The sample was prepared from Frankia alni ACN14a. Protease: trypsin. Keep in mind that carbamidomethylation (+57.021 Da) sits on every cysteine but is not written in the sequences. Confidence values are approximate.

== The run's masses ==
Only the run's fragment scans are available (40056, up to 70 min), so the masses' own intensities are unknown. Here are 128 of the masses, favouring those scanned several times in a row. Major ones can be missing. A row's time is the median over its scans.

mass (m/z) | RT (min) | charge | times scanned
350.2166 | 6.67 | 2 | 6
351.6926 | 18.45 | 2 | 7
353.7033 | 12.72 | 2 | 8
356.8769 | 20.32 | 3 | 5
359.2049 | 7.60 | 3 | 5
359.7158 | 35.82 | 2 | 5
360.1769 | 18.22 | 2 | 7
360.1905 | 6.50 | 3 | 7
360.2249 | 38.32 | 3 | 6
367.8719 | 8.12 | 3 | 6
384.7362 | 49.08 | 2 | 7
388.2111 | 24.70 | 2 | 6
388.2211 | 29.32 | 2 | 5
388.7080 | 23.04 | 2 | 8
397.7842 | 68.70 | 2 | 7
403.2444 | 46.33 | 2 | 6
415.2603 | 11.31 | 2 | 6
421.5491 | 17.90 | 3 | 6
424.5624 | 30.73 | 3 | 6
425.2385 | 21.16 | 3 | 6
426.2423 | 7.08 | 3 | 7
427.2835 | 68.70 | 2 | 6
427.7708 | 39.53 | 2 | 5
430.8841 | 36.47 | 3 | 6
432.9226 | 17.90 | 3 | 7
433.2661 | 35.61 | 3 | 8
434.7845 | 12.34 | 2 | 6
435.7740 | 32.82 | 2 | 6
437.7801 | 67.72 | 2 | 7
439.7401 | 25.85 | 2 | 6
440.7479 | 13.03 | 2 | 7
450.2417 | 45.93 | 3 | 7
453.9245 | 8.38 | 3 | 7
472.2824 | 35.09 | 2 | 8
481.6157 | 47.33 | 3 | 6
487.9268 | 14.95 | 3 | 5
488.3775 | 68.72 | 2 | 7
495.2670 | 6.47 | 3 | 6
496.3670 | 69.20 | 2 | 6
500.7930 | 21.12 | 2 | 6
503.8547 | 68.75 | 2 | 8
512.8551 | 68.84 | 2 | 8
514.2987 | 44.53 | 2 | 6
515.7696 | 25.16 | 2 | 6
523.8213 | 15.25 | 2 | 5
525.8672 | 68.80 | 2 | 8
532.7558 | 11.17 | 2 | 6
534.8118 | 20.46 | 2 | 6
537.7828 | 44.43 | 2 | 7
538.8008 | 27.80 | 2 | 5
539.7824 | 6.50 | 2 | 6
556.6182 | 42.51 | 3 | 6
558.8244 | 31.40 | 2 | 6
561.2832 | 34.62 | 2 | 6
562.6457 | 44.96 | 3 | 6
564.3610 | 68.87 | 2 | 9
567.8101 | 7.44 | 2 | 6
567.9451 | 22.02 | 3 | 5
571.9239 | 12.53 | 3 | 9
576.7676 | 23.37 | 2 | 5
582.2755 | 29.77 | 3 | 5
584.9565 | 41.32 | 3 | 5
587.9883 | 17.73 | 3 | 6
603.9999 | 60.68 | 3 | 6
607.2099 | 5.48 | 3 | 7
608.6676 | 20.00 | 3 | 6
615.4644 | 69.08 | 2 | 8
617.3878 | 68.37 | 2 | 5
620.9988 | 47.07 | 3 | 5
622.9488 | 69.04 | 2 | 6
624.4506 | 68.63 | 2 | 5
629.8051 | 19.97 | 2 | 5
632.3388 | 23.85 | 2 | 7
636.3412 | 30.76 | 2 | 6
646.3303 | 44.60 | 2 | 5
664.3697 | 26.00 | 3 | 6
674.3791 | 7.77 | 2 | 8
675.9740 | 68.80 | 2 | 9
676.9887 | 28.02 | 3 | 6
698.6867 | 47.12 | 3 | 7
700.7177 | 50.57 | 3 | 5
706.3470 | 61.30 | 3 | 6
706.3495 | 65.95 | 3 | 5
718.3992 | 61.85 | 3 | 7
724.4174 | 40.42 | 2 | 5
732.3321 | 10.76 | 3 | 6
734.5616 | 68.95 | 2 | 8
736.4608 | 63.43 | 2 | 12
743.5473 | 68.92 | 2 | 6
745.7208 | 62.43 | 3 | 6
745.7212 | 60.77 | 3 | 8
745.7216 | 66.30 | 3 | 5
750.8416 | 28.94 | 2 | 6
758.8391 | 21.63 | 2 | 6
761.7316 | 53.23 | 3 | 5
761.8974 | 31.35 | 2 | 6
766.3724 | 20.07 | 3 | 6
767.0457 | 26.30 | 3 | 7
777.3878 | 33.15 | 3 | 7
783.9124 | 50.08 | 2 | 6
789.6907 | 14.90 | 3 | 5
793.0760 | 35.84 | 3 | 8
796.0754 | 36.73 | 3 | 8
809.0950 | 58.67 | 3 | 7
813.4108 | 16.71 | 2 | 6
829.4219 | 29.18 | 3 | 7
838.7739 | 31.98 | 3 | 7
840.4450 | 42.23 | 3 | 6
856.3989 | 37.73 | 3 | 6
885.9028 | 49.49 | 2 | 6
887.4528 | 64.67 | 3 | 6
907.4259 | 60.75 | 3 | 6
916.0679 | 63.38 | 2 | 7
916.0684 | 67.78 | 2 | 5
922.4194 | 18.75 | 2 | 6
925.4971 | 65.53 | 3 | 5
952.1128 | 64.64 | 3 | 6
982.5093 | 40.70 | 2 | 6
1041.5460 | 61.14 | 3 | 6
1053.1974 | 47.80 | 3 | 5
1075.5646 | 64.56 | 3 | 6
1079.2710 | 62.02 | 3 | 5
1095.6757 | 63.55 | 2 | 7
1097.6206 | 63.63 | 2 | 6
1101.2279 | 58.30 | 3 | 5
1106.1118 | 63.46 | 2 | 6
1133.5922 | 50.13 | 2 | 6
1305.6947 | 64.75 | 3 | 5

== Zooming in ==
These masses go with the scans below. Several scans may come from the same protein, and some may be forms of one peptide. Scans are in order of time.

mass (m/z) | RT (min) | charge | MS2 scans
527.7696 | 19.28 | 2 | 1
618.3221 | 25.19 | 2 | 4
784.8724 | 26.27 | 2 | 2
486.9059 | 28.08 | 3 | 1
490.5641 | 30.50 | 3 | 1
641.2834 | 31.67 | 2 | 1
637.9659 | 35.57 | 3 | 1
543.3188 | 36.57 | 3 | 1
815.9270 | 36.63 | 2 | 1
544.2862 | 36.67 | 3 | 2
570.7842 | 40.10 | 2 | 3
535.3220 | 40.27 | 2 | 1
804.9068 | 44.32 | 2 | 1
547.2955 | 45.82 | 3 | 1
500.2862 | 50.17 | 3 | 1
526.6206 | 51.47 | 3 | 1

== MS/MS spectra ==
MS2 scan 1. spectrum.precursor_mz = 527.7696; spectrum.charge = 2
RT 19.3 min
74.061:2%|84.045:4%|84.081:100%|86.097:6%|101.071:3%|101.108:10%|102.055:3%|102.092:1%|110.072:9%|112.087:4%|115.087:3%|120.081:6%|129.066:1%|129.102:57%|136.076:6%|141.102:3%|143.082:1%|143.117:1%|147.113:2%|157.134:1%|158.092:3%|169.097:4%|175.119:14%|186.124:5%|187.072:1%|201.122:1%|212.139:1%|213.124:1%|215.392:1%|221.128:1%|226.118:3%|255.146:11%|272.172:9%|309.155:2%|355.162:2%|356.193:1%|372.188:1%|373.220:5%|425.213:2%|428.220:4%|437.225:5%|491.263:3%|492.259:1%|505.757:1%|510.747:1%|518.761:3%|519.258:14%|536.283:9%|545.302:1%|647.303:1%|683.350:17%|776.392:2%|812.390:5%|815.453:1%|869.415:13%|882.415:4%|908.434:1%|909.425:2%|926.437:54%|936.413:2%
Possible sequences:
1) KGGEFYTPR (99%)
Protein: site-specific DNA-methyltransferase (adenine-specific) (FRAAL4992, Q0RFV7)
Labelled peaks:
mz,ion
84.081,imm(K-NH3)
926.437,y8
683.350,y5
519.258,b5
175.119,y1
869.415,y7
255.146,y2-NH3
101.108,a1
272.172,y2
536.283,y4
120.081,imm(F)
136.076,imm(Y)
373.220,y3
186.124,b2
812.390,y6
169.097,b2-NH3
84.045,imm(E-H2O)
112.087,imm(R-NH3)
518.761,parent-H2O++
158.092,y1-NH3
102.055,imm(E)
226.118,b3-NH3
491.263,a5
355.162,b4-NH3
74.061,imm(T)
908.434,y8-H2O
356.193,y3-NH3
372.188,b4
187.072,internal GE

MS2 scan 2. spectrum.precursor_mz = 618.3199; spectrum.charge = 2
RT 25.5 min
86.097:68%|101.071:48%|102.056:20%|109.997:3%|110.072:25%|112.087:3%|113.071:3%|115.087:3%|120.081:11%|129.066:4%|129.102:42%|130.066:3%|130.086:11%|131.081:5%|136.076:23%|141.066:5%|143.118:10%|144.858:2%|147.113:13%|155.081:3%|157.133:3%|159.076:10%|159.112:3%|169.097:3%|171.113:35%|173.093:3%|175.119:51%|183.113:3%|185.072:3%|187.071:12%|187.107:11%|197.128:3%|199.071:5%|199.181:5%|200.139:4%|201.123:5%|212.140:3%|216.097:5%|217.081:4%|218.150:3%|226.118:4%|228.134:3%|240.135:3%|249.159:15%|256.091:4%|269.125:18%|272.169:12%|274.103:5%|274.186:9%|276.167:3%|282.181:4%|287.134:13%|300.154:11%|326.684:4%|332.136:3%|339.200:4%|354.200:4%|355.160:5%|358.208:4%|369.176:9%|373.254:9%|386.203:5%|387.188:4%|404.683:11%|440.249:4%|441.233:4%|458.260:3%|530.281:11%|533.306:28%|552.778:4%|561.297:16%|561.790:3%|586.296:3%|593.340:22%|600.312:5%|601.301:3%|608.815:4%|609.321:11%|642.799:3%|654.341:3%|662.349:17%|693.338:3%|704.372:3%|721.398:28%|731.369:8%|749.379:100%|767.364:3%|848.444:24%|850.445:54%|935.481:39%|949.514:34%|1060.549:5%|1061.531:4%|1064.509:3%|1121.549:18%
Possible sequences:
1) ASQVEQGYVVR (95%)
Protein: Adrenodoxin reductase (FRAAL2849, Q0RLW0)
Labelled peaks:
mz,ion
850.445,y7
175.119,y1
101.071,imm(Q)
949.514,y8
721.398,y6
136.076,imm(Y)
593.340,y5
102.056,imm(E)
269.125,b3-H2O
287.134,b3
609.321,parent-H2O++
530.281,y9-H2O++
159.076,b2
369.176,b4-NH3
373.254,y3
274.186,y2
1060.549,y9-NH3
131.081,a2
386.203,b4
141.066,b2-H2O
358.208,a4
1061.531,b10
704.372,y6-NH3
112.087,imm(R-NH3)

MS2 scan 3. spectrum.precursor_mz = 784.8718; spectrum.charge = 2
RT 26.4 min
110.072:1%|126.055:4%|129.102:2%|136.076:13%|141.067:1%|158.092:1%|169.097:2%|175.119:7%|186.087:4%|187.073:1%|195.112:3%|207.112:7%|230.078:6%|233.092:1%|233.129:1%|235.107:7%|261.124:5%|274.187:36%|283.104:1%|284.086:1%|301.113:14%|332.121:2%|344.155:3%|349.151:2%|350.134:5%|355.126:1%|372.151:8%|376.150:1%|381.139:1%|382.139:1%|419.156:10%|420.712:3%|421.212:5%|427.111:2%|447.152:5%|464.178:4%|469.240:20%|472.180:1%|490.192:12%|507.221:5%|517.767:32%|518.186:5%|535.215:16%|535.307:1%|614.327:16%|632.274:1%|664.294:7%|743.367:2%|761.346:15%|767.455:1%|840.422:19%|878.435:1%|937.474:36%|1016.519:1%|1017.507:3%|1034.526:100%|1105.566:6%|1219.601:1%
Possible sequences:
1) YADNAPPPEPQDVR (99%)
Protein: site-specific DNA-methyltransferase (adenine-specific) (FRAAL4992, Q0RFV7)
Labelled peaks:
mz,ion
1034.526,y9
937.474,y8
274.187,y2
517.767,y9++
469.240,y8++
840.422,y7
535.215,b5
614.327,y5
301.113,internal ADN
136.076,imm(Y)
372.151,internal ADNA
235.107,b2
175.119,y1
207.112,a2
664.294,internal PPEPQD
230.078,internal DN
1105.566,y10
350.134,b3
518.186,b5-NH3
507.221,a5
447.152,b4-NH3
186.087,internal NA
464.178,b4
195.112,internal PP
420.712,y7++
1017.507,y9-NH3
332.121,b3-H2O
743.367,y6
169.097,internal AP
1016.519,y9-H2O
158.092,y1-NH3
1219.601,y11
187.073,internal AD
632.274,b6

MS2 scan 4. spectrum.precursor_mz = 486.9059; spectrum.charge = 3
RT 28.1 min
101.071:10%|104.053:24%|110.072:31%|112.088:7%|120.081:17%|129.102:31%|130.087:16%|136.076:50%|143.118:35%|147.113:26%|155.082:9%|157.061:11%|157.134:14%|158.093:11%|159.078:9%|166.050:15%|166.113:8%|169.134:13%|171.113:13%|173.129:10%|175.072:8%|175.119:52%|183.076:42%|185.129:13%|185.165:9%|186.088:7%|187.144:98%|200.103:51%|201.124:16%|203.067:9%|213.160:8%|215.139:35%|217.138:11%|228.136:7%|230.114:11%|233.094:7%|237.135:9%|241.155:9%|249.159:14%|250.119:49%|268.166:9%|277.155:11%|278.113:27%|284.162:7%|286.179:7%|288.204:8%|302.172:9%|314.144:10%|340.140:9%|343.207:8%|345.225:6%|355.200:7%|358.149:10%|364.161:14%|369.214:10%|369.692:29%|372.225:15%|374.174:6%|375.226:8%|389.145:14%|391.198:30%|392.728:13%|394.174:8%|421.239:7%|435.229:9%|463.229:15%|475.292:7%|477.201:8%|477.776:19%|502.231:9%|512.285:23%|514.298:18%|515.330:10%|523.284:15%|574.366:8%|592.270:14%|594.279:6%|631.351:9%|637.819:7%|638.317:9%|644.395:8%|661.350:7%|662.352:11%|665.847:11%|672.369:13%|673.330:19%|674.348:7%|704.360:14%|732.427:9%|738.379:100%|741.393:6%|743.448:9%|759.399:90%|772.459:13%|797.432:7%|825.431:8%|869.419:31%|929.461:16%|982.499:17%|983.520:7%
Possible sequences:
1) AQNYLMPEHVEK (99%)
Protein: site-specific DNA-methyltransferase (adenine-specific) (FRAAL4992, Q0RFV7)
Labelled peaks:
mz,ion
738.379,y6
200.103,b2
136.076,imm(Y)
183.076,b2-NH3
869.419,y7
110.072,imm(H)
129.102,y1-H2O
391.198,internal NYL
369.692,y6++
147.113,y1
104.053,imm(M)
512.285,y4
982.499,y8
130.087,y1-NH3
463.229,y11+++
364.161,internal PEH
592.270,internal PEHVE
314.144,b3
101.071,imm(Q)
477.201,b4
375.226,y3

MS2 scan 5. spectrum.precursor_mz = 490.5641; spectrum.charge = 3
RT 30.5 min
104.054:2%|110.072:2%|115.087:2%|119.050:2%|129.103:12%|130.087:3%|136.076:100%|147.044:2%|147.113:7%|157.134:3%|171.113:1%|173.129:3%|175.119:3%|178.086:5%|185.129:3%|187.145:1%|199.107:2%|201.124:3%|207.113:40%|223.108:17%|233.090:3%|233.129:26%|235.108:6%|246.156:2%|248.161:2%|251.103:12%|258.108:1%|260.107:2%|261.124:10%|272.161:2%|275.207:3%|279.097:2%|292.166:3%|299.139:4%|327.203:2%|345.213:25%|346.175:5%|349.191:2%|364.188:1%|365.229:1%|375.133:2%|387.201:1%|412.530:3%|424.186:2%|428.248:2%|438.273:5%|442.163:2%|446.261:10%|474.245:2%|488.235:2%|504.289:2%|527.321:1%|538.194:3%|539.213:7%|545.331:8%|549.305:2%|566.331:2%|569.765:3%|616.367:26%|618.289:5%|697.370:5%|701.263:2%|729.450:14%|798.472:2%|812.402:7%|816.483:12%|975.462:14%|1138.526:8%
Possible sequences:
1) AYPYYDMQYKK (99%)
Protein: Adrenodoxin reductase (FRAAL2849, Q0RLW0)
Labelled peaks:
mz,ion
136.076,imm(Y)
207.113,a2
233.129,internal YP-CO
975.462,y7
129.103,y1-H2O
261.124,internal YP
1138.526,y8
812.402,y6
147.113,y1
539.213,internal PYYD
235.108,b2
618.289,y9++
697.370,y5
438.273,y3
292.166,internal YK
275.207,y2
130.087,y1-NH3
412.530,y9+++
538.194,internal YDMQ
569.765,y8++
104.054,imm(M)
488.235,y7++
442.163,internal YYD
549.305,y4-NH3
349.191,y5++
279.097,internal YD
566.331,y4
375.133,internal DMQ
424.186,internal YPY
260.107,internal MQ
Probable co-eluting peptide: YSIAVTPTK (2+, m/z 490.28): y2 248.161, b2 251.103, y3 345.213, b3 364.188, y4 446.261, y5 545.331, y6 616.367, y7 729.450, y8 816.483

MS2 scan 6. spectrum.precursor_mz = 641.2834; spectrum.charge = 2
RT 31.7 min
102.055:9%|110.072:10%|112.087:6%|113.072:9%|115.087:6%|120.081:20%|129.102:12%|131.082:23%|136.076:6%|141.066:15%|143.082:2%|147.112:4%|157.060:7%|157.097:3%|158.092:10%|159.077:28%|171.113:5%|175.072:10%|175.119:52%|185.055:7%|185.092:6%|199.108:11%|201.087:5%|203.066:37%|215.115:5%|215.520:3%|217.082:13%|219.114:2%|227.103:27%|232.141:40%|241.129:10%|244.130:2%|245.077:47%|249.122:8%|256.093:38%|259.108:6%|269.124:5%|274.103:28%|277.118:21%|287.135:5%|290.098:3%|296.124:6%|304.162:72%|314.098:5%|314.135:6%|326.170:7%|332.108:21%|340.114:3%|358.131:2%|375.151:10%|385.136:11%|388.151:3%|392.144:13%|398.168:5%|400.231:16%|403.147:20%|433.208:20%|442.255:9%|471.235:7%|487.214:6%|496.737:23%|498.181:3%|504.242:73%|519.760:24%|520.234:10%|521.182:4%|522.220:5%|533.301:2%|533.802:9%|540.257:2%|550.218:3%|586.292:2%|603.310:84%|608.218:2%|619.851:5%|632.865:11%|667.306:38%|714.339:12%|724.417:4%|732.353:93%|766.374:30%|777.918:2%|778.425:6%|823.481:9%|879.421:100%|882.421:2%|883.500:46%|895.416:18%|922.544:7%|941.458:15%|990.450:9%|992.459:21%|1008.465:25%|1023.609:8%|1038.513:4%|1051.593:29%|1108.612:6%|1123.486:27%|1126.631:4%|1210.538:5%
Possible sequences:
1) ASDEFEVAEER (99%)
Protein: site-specific DNA-methyltransferase (adenine-specific) (FRAAL4992, Q0RFV7)
Labelled peaks:
mz,ion
879.421,y7
732.353,y6
603.310,y5
504.242,y4
304.162,y2
175.119,y1
245.077,internal DE
256.093,b3-H2O
203.066,internal SD
274.103,b3
159.077,b2
1123.486,y9
1008.465,y8
131.082,a2
332.108,internal SDE
277.118,internal EF
120.081,imm(F)
433.208,y3
403.147,b4
141.066,b2-H2O
217.082,internal DE-CO
392.144,internal DEF
714.339,y6-H2O
385.136,b4-H2O
375.151,a4
158.092,y1-NH3
175.072,internal SD-CO
102.055,imm(E)
990.450,y8-H2O
249.122,internal EF-CO
185.055,internal SD-H2O
112.087,imm(R-NH3)
259.108,internal EF-H2O
487.214,y4-NH3
314.098,internal SDE-H2O
287.135,y2-NH3
201.087,internal AE
171.113,internal VA
522.220,a5
550.218,b5

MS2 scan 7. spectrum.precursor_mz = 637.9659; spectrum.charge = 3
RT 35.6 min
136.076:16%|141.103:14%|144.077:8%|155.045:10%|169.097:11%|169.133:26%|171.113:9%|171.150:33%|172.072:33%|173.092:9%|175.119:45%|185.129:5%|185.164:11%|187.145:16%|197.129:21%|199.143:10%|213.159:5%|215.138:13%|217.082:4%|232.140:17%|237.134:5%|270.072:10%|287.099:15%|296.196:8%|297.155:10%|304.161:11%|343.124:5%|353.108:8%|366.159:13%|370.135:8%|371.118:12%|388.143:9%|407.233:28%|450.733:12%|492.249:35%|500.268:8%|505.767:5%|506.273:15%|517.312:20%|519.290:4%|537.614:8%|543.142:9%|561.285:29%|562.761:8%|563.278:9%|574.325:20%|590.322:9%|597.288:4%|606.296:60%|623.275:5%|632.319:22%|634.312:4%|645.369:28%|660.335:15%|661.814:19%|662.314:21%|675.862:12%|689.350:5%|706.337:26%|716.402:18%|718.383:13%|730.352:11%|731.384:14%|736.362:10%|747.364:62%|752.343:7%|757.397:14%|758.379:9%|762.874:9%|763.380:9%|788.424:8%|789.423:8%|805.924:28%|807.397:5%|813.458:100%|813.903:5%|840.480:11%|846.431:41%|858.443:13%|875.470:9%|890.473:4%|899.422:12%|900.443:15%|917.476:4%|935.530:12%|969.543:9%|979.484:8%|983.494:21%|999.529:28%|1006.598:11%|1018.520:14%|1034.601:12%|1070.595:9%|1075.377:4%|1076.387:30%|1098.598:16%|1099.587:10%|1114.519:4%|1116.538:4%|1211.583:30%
Possible sequences:
1) NGDTLAEPMHVSGGELER (99%)
Protein: site-specific DNA-methyltransferase (adenine-specific) (FRAAL4992, Q0RFV7)
Labelled peaks:
mz,ion
747.364,y7
606.296,y11++
175.119,y1
846.431,y8
492.249,y9++
172.072,b2
1211.583,y11
706.337,y13++
662.314,y12-H2O++ isotope
983.494,y9
661.814,y12-H2O++
287.099,b3
660.335,y6
366.159,internal PMH
899.422,y17++
371.118,b4-NH3
304.161,y2
155.045,b2-NH3
270.072,b3-NH3
763.380,y14++ isotope
762.874,y14++
388.143,b4
144.077,a2
370.135,b4-H2O
1114.519,y10
597.288,y11-H2O++

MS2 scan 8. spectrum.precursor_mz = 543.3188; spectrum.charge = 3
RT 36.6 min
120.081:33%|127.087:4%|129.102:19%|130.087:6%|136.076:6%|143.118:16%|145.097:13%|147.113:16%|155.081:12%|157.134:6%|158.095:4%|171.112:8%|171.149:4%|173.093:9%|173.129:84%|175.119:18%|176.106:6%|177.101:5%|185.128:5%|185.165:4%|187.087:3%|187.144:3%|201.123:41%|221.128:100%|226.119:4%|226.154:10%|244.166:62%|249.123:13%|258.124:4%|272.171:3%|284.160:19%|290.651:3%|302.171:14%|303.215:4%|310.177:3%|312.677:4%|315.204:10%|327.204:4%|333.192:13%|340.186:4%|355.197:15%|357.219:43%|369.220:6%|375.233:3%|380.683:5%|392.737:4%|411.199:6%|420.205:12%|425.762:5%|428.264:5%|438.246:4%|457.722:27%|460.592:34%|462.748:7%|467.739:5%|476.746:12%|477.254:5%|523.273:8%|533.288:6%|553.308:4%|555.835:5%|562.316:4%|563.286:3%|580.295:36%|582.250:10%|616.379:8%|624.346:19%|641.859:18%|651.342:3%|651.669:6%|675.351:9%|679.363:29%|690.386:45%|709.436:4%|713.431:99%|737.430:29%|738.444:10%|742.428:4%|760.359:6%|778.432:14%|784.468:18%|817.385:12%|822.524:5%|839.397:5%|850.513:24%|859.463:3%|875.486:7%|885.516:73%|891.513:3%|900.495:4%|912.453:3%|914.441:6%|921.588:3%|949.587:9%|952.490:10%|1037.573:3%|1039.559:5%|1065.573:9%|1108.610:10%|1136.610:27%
Possible sequences:
1) RVPEAALLVVGGGPHR (99%)
Protein: Glycosyl transferase (FRAAL5099, Q0RFK4)
Labelled peaks:
mz,ion
580.295,y6
120.081,b2-NH3++
679.363,y7
737.430,b7
850.513,b8
624.346,b6
175.119,y1
778.432,y8
949.587,b9
523.273,y5
369.220,b7++
425.762,b8++
822.524,a8
553.308,b5
158.095,y1-NH3
312.677,b6++
709.436,a7
340.186,y7++
290.651,y6++
891.513,y9
921.588,a9

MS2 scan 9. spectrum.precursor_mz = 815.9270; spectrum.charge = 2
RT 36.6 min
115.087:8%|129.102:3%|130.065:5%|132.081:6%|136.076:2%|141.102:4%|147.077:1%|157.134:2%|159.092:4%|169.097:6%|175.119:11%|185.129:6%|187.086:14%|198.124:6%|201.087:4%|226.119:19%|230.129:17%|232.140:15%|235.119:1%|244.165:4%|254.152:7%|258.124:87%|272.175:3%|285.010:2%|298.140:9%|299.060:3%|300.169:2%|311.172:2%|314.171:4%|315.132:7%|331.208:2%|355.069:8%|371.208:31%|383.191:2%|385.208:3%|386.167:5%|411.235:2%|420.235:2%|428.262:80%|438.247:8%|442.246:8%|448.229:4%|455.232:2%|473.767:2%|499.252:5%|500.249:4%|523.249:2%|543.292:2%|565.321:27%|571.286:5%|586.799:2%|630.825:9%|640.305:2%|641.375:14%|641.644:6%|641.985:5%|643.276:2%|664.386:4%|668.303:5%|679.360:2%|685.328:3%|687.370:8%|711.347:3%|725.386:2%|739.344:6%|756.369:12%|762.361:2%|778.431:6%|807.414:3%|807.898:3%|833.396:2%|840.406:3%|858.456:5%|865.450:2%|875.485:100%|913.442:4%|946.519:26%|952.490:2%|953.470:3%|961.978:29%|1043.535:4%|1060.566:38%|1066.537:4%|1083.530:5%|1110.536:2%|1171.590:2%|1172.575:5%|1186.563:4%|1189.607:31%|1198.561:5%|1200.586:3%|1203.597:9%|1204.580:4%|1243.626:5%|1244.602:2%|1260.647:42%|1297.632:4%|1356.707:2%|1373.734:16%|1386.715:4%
Possible sequences:
1) AWLAENAPNVHPVGR (99%)
Protein: Adrenodoxin reductase (FRAAL2849, Q0RLW0)
Labelled peaks:
mz,ion
875.485,y8
258.124,b2
428.262,y4
1260.647,y12
1060.566,y10
371.208,b3
1189.607,y11
565.321,y5
946.519,y9
230.129,a2
1373.734,y13
232.140,y2
756.369,b7
175.119,y1
1203.597,b11
630.825,y12++
442.246,b4
687.370,y13++
438.247,y8++
254.152,internal PVG
315.132,internal AEN
169.097,internal AP
778.431,y7
739.344,b7-NH3
185.129,internal LA
571.286,b5
1172.575,y11-NH3
858.456,y8-NH3
668.303,b6-NH3
386.167,internal AENA
1243.626,y12-NH3
448.229,internal PNVH
664.386,y6
159.092,imm(W)
201.087,internal AE
1043.535,y10-NH3
141.102,internal AP-CO
500.249,internal WLAE
314.171,internal LAE
1186.563,b11-NH3
1066.537,b10
685.328,b6
272.175,internal WL-CO
807.414,parent-NH3++
300.169,internal WL
157.134,internal LA-CO
311.172,internal PNV
473.767,y9++
411.235,y4-NH3
1171.590,y11-H2O
331.208,y3
1356.707,y13-NH3
586.799,y11-NH3++
543.292,a5
235.119,internal HP

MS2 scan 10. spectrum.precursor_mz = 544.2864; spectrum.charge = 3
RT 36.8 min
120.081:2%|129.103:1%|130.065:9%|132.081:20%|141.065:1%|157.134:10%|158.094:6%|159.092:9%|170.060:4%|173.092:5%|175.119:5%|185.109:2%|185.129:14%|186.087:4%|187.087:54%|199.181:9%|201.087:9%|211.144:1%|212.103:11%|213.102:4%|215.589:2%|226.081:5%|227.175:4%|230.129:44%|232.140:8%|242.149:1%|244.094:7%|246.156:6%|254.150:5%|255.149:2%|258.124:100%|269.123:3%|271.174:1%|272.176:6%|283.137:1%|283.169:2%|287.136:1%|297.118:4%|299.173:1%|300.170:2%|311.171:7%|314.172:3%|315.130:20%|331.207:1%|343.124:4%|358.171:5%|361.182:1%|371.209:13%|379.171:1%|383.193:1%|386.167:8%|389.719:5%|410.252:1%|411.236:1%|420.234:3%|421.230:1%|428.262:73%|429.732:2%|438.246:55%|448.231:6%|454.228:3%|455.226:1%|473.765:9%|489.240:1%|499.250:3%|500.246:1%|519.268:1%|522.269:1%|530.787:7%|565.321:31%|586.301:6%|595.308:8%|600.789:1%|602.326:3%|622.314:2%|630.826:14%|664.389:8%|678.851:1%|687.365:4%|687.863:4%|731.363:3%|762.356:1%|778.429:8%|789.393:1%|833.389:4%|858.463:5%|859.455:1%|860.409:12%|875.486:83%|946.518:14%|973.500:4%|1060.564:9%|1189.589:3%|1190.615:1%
The same neutral mass as scan 9, at another charge and at about the same time. The peaks in common include scan 9's y7, y8, y8++, y9, y9++, y10, y12++ and y13++.
Possible sequences:
1) AWLAENAPNVHPVGR (99%)
Protein: Adrenodoxin reductase (FRAAL2849, Q0RLW0)
Labelled peaks:
mz,ion
258.124,b2
875.486,y8
428.262,y4
438.246,y8++
230.129,a2
565.321,y5
315.130,internal AEN
946.518,y9
630.826,y12++
371.209,b3
212.103,internal PN
201.087,internal AE
1060.564,y10
473.765,y9++
159.092,imm(W)
595.308,y11++
232.140,y2
664.389,y6
778.429,y7
386.167,internal AENA
311.171,internal PNV
530.787,y10++
244.094,internal EN
272.176,internal WL-CO
158.094,y1-NH3
586.301,y11-H2O++
448.231,internal PNVH
173.092,internal AE-CO
858.463,y8-NH3
175.119,y1
254.150,internal PVG
389.719,y7++
226.081,internal EN-H2O
687.863,y13++ isotope
687.365,y13++
186.087,internal NA
297.118,internal AEN-H2O
314.172,internal LAE
300.170,internal WL
429.732,y8-NH3++
622.314,y12-NH3++
522.269,y10-NH3++
331.207,y3
678.851,y13-NH3++
411.236,y4-NH3
410.252,y4-H2O
Probable co-eluting peptide: LAGAGLLAGGER (2+, m/z 542.81): b2 185.129, b3 242.149, y3 361.182, y5 489.240, y6 602.326

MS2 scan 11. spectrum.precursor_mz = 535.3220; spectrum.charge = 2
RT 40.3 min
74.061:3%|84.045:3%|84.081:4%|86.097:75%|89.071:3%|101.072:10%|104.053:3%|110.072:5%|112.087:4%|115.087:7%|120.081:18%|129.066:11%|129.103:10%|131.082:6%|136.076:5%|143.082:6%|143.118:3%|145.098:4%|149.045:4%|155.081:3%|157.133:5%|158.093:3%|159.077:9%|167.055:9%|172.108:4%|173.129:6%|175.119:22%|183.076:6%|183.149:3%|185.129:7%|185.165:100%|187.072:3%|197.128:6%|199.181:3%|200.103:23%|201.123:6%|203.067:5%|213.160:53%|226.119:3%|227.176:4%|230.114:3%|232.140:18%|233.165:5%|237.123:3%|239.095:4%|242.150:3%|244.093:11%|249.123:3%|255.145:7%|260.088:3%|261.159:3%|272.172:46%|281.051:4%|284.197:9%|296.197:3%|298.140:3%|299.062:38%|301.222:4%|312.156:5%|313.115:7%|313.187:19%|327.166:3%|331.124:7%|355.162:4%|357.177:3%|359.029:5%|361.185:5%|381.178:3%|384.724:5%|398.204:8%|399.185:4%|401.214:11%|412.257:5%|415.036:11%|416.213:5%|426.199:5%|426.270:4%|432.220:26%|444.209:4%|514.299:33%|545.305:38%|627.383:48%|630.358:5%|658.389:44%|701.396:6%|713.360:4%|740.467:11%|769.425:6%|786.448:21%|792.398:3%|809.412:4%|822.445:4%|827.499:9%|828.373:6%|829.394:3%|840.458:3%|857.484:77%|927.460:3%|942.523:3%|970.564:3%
Possible sequences:
1) VIAQLIAEGR (99%)
Protein: site-specific DNA-methyltransferase (adenine-specific) (FRAAL4992, Q0RFV7)
Labelled peaks:
mz,ion
185.165,a2
857.484,y8
86.097,imm(L/I)
213.160,b2
658.389,y6
545.305,y5
432.220,y4
200.103,internal AQ
175.119,y1
786.448,y7
313.187,internal IAQ
232.140,y2
101.072,imm(Q)
284.197,b3
159.077,internal EG-CO
185.129,internal IA
769.425,y7-NH3
361.185,y3
384.724,y7-H2O++
412.257,b4
157.133,internal IA-CO
227.176,internal LI
172.108,internal AQ-CO
426.270,internal IAQL
112.087,imm(R-NH3)
158.093,y1-NH3
970.564,y9
84.045,imm(E-H2O)
242.150,internal QL
199.181,internal LI-CO
840.458,y8-NH3
187.072,internal EG
Probable co-eluting peptide: AGDSLLIEPR (2+, m/z 535.80): b2 129.066, b3 244.093, y2 272.172, b4 331.124, y3 401.214, b5 444.209, y4 514.299, y5 627.383, y6 740.467, y7 827.499, y8 942.523

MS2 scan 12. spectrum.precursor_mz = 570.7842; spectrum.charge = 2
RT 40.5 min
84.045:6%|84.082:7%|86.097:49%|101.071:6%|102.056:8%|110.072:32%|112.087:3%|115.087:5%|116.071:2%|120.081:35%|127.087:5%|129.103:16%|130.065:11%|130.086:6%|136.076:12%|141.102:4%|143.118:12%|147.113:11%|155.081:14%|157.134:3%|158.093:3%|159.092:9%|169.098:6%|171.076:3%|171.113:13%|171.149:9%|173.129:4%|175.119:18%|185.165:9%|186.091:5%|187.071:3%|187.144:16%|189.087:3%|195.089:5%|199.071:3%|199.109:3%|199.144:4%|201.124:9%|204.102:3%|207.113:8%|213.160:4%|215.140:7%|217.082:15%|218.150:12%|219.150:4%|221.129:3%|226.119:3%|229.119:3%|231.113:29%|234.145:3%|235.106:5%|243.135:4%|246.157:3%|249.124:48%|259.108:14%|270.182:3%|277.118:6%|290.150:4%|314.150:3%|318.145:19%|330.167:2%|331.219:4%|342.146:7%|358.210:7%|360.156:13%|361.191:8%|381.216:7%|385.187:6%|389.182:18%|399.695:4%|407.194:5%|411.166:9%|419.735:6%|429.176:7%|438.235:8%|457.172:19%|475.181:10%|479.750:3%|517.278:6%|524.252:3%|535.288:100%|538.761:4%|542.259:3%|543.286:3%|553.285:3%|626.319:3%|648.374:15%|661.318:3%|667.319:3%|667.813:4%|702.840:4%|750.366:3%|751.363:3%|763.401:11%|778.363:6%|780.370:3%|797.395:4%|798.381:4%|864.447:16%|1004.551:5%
Possible sequences:
1) EFTDIPGYAK (99%)
Protein: site-specific DNA-methyltransferase (adenine-specific) (FRAAL4992, Q0RFV7)
Labelled peaks:
mz,ion
535.288,y5
86.097,imm(L/I)
249.124,a2
120.081,imm(F)
318.145,internal PGY
389.182,internal PGYA
129.103,y1-H2O
864.447,y8
648.374,y6
217.082,internal TD
259.108,b2-H2O
155.081,internal PG
360.156,b3-H2O
136.076,imm(Y)
218.150,y2
147.113,y1
763.401,y7
475.181,b4-H2O
201.124,y2-NH3
438.235,y4
207.113,internal YA-CO
102.056,a1
381.216,y3
84.082,imm(K-NH3)
277.118,b2
84.045,imm(E-H2O)
130.086,y1-NH3
127.087,internal PG-CO
235.106,internal YA
229.119,internal DI
199.071,internal TD-H2O
189.087,internal TD-CO
330.167,internal TDI

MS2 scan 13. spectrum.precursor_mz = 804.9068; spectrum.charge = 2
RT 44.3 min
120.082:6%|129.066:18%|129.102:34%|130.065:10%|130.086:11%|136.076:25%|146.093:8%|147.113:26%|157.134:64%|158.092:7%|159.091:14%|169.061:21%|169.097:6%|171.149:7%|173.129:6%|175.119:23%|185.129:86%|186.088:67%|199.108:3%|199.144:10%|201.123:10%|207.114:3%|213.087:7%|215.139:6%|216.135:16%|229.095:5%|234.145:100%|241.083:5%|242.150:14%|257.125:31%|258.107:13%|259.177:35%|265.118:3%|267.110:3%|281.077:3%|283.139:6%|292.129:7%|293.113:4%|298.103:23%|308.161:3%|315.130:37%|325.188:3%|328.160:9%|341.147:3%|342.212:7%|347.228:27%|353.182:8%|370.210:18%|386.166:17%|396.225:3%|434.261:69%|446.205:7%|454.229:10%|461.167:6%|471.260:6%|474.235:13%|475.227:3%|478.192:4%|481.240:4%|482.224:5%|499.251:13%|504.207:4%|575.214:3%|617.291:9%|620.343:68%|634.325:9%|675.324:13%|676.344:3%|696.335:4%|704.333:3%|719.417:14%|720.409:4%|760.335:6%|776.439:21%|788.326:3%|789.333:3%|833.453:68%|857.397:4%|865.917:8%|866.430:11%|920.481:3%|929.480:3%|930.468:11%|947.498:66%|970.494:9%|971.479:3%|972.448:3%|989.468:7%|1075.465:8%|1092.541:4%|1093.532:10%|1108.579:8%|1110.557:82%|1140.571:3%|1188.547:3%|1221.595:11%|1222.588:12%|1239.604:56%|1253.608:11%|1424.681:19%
Possible sequences:
1) LAGQEYNGGVWSISK (99%)
Protein: site-specific DNA-methyltransferase (adenine-specific) (FRAAL4992, Q0RFV7)
Labelled peaks:
mz,ion
234.145,y2
185.129,b2
1110.557,y10
434.261,y4
833.453,y8
620.343,y5
186.088,internal GQ
947.498,y9
157.134,a2
1239.604,y11
315.130,internal GQE
129.102,y1-H2O
257.125,internal AGQ
347.228,y3
147.113,y1
136.076,imm(Y)
1424.681,y13
370.210,b4
129.066,internal AG
386.166,internal AGQE
216.135,y2-H2O
242.150,b3
159.091,imm(W)
258.107,internal QE
499.251,b5
474.235,internal WSIS
675.324,y12-H2O++
1222.588,y11-H2O isotope
130.086,y1-NH3
1221.595,y11-H2O
930.468,y9-NH3
201.123,internal SI
1093.532,y10-NH3
328.160,internal NGGV
353.182,b4-NH3
158.092,internal GQ-CO
342.212,a4
989.468,b10
173.129,internal SI-CO
471.260,a5
229.095,internal NGG
482.224,b5-NH3
481.240,b5-H2O
293.113,internal EY
1092.541,y10-H2O
478.192,internal GQEY
972.448,b10-NH3
265.118,internal EY-CO
704.333,y13-NH3++
929.480,y9-H2O

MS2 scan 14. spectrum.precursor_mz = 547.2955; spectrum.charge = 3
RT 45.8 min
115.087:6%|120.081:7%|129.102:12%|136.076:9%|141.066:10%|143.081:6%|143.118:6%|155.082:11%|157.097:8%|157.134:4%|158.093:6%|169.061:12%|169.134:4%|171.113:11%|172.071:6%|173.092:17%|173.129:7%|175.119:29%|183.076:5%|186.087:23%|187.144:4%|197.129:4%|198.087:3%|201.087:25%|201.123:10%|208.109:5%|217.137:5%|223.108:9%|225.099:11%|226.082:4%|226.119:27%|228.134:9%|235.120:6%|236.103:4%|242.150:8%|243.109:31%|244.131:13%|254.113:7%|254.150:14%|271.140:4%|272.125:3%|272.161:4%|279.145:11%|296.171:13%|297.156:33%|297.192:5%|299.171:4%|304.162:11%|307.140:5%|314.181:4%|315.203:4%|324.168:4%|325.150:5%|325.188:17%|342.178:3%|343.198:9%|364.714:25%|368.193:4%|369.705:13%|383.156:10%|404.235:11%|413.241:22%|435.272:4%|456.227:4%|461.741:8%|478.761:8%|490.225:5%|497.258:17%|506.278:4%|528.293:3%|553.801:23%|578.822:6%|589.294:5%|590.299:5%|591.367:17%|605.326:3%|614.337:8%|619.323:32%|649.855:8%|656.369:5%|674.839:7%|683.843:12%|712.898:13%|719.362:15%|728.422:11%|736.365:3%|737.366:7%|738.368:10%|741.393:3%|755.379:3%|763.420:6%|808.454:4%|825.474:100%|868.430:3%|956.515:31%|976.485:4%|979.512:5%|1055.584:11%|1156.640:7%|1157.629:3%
Possible sequences:
1) ANGVAATVMPHGVLFR (99%)
Protein: site-specific DNA-methyltransferase (adenine-specific) (FRAAL4992, Q0RFV7)
Labelled peaks:
mz,ion
825.474,y7
956.515,y8
243.109,b3
175.119,y1
226.119,internal AAT-H2O
364.714,y6++
186.087,b2
413.241,y7++
591.367,y5
254.150,internal ATV-H2O
244.131,internal AAT
169.061,b2-NH3
225.099,b3-H2O
728.422,y6
1055.584,y9
343.198,internal VAAT
228.134,internal GVA
649.855,y12++
242.150,internal VAA
478.761,y8++
614.337,y11++
120.081,imm(F)
1156.640,y10
578.822,y10++
158.093,a2
325.150,b4-NH3
314.181,a4
226.082,b3-NH3
272.161,internal ATV
271.140,internal NGV
435.272,y3
299.171,internal GVAA
324.168,b4-H2O
808.454,y7-NH3
528.293,y9++
342.178,b4

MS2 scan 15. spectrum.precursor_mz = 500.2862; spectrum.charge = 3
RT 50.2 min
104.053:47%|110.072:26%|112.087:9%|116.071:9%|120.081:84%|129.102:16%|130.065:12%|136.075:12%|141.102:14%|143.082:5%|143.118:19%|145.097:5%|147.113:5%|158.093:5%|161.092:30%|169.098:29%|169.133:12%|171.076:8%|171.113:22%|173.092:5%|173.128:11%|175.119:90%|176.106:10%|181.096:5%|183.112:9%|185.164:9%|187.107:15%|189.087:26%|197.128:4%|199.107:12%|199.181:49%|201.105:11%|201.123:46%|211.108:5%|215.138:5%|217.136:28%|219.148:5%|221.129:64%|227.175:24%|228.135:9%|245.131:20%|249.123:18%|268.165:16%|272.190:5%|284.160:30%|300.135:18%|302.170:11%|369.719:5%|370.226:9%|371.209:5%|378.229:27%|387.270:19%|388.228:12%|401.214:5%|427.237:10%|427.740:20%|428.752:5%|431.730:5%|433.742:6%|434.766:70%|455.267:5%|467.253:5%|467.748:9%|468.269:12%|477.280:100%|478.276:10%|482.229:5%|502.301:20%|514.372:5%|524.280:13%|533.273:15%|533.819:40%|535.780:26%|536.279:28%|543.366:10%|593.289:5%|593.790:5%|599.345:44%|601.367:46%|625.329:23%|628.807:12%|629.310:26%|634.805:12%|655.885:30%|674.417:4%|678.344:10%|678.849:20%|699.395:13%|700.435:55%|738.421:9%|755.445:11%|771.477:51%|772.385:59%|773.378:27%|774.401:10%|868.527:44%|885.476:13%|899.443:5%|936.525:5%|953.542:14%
Possible sequences:
1) TSLMLPTPDVLRR (99%)
Protein: Glycosyl transferase (FRAAL5099, Q0RFK4)
Labelled peaks:
mz,ion
477.280,y8++
175.119,y1
104.053,imm(M)
599.345,y10++
533.819,y9++
284.160,b3-H2O
161.092,a2
655.885,y11++
378.229,y6++
189.087,b2
625.329,b6-H2O
953.542,y8
699.395,y12++
468.269,y8-H2O++
755.445,y6
302.170,b3
543.366,y4
738.421,y6-NH3
112.087,imm(R-NH3)
171.076,b2-H2O
428.752,y7++
158.093,y1-NH3
272.190,y4++
936.525,y8-NH3
369.719,y6-NH3++
455.267,internal LMLP

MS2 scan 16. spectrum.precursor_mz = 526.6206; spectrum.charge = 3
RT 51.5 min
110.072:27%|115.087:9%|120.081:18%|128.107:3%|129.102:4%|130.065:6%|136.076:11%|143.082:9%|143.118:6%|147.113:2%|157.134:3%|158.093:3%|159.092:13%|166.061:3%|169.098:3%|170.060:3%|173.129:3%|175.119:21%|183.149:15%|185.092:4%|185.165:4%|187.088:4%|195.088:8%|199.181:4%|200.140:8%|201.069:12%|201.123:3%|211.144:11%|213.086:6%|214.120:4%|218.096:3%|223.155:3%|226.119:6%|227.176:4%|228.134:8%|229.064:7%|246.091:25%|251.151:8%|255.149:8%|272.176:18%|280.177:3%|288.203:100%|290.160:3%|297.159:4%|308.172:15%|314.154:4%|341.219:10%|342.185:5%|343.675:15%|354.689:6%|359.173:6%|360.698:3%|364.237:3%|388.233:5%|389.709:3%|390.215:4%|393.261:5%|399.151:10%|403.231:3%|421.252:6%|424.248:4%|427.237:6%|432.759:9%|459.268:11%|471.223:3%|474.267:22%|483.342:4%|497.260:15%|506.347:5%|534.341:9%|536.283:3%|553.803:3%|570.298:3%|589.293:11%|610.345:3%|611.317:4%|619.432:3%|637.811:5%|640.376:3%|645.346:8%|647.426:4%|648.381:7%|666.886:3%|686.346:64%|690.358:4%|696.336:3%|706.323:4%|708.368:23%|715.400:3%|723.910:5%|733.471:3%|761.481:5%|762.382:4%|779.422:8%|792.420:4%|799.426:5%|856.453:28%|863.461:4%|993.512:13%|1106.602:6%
Possible sequences:
1) MNLLLHGIPDADIR (99%)
Protein: site-specific DNA-methyltransferase (adenine-specific) (FRAAL4992, Q0RFV7)
Labelled peaks:
mz,ion
288.203,y2
686.346,y6
856.453,y8
110.072,imm(H)
246.091,b2
474.267,y4
175.119,y1
343.675,y6++
308.172,internal LHG
183.149,internal IP-CO
497.260,y9++
993.512,y9
589.293,y5
211.144,internal IP
399.151,internal PDAD
341.219,internal NLL
228.134,internal NL
251.151,internal LH
779.422,b7
195.088,internal HG
200.140,internal NL-CO
229.064,b2-NH3
1106.602,y10
359.173,b3
213.086,internal PD
723.910,y13++
799.426,y7
199.181,internal LL-CO
227.176,internal LL
185.092,internal PD-CO
390.215,b7++
364.237,internal LLH
158.093,y1-NH3
223.155,internal LH-CO
553.803,y10++
218.096,a2
610.345,y11++
715.400,y13-NH3++
666.886,y12++
403.231,y3

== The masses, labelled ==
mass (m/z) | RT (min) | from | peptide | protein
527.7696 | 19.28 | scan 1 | KGGEFYTPR | site-specific DNA-methyltransferase (adenine-specific) (Q0RFV7)
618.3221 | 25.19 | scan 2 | ASQVEQGYVVR | Adrenodoxin reductase (Q0RLW0)
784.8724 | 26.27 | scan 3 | YADNAPPPEPQDVR | site-specific DNA-methyltransferase (adenine-specific) (Q0RFV7)
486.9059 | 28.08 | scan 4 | AQNYLMPEHVEK | site-specific DNA-methyltransferase (adenine-specific) (Q0RFV7)
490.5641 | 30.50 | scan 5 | AYPYYDMQYKK | Adrenodoxin reductase (Q0RLW0)
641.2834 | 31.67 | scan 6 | ASDEFEVAEER | site-specific DNA-methyltransferase (adenine-specific) (Q0RFV7)
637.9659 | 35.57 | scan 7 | NGDTLAEPMHVSGGELER | site-specific DNA-methyltransferase (adenine-specific) (Q0RFV7)
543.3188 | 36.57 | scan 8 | RVPEAALLVVGGGPHR | Glycosyl transferase (Q0RFK4)
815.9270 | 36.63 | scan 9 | AWLAENAPNVHPVGR | Adrenodoxin reductase (Q0RLW0)
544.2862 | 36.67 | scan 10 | AWLAENAPNVHPVGR | Adrenodoxin reductase (Q0RLW0)
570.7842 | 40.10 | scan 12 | EFTDIPGYAK | site-specific DNA-methyltransferase (adenine-specific) (Q0RFV7)
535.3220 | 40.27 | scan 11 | VIAQLIAEGR | site-specific DNA-methyltransferase (adenine-specific) (Q0RFV7)
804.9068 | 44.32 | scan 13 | LAGQEYNGGVWSISK | site-specific DNA-methyltransferase (adenine-specific) (Q0RFV7)
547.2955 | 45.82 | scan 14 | ANGVAATVMPHGVLFR | site-specific DNA-methyltransferase (adenine-specific) (Q0RFV7)
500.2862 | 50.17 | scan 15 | TSLMLPTPDVLRR | Glycosyl transferase (Q0RFK4)
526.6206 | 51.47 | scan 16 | MNLLLHGIPDADIR | site-specific DNA-methyltransferase (adenine-specific) (Q0RFV7)

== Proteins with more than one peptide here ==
- Scans 1, 3, 4, 6, 7, 11, 12, 13, 14 and 16: 10 peptides of site-specific DNA-methyltransferase (adenine-specific) (FRAAL4992, Q0RFV7). These scans cover residues 44-64, 185-193, 241-287, 338-353, 421-432, 439-448 and 467-480 of its 806 residues.
- Scans 2, 5, 9 and 10: 3 peptides of Adrenodoxin reductase (FRAAL2849, Q0RLW0). These scans cover residues 399-409, 413-423 and 430-444 of its 496 residues.
- Scans 8 and 15: 2 peptides of Glycosyl transferase (FRAAL5099, Q0RFK4). These scans cover residues 65-77 and 224-239 of its 384 residues.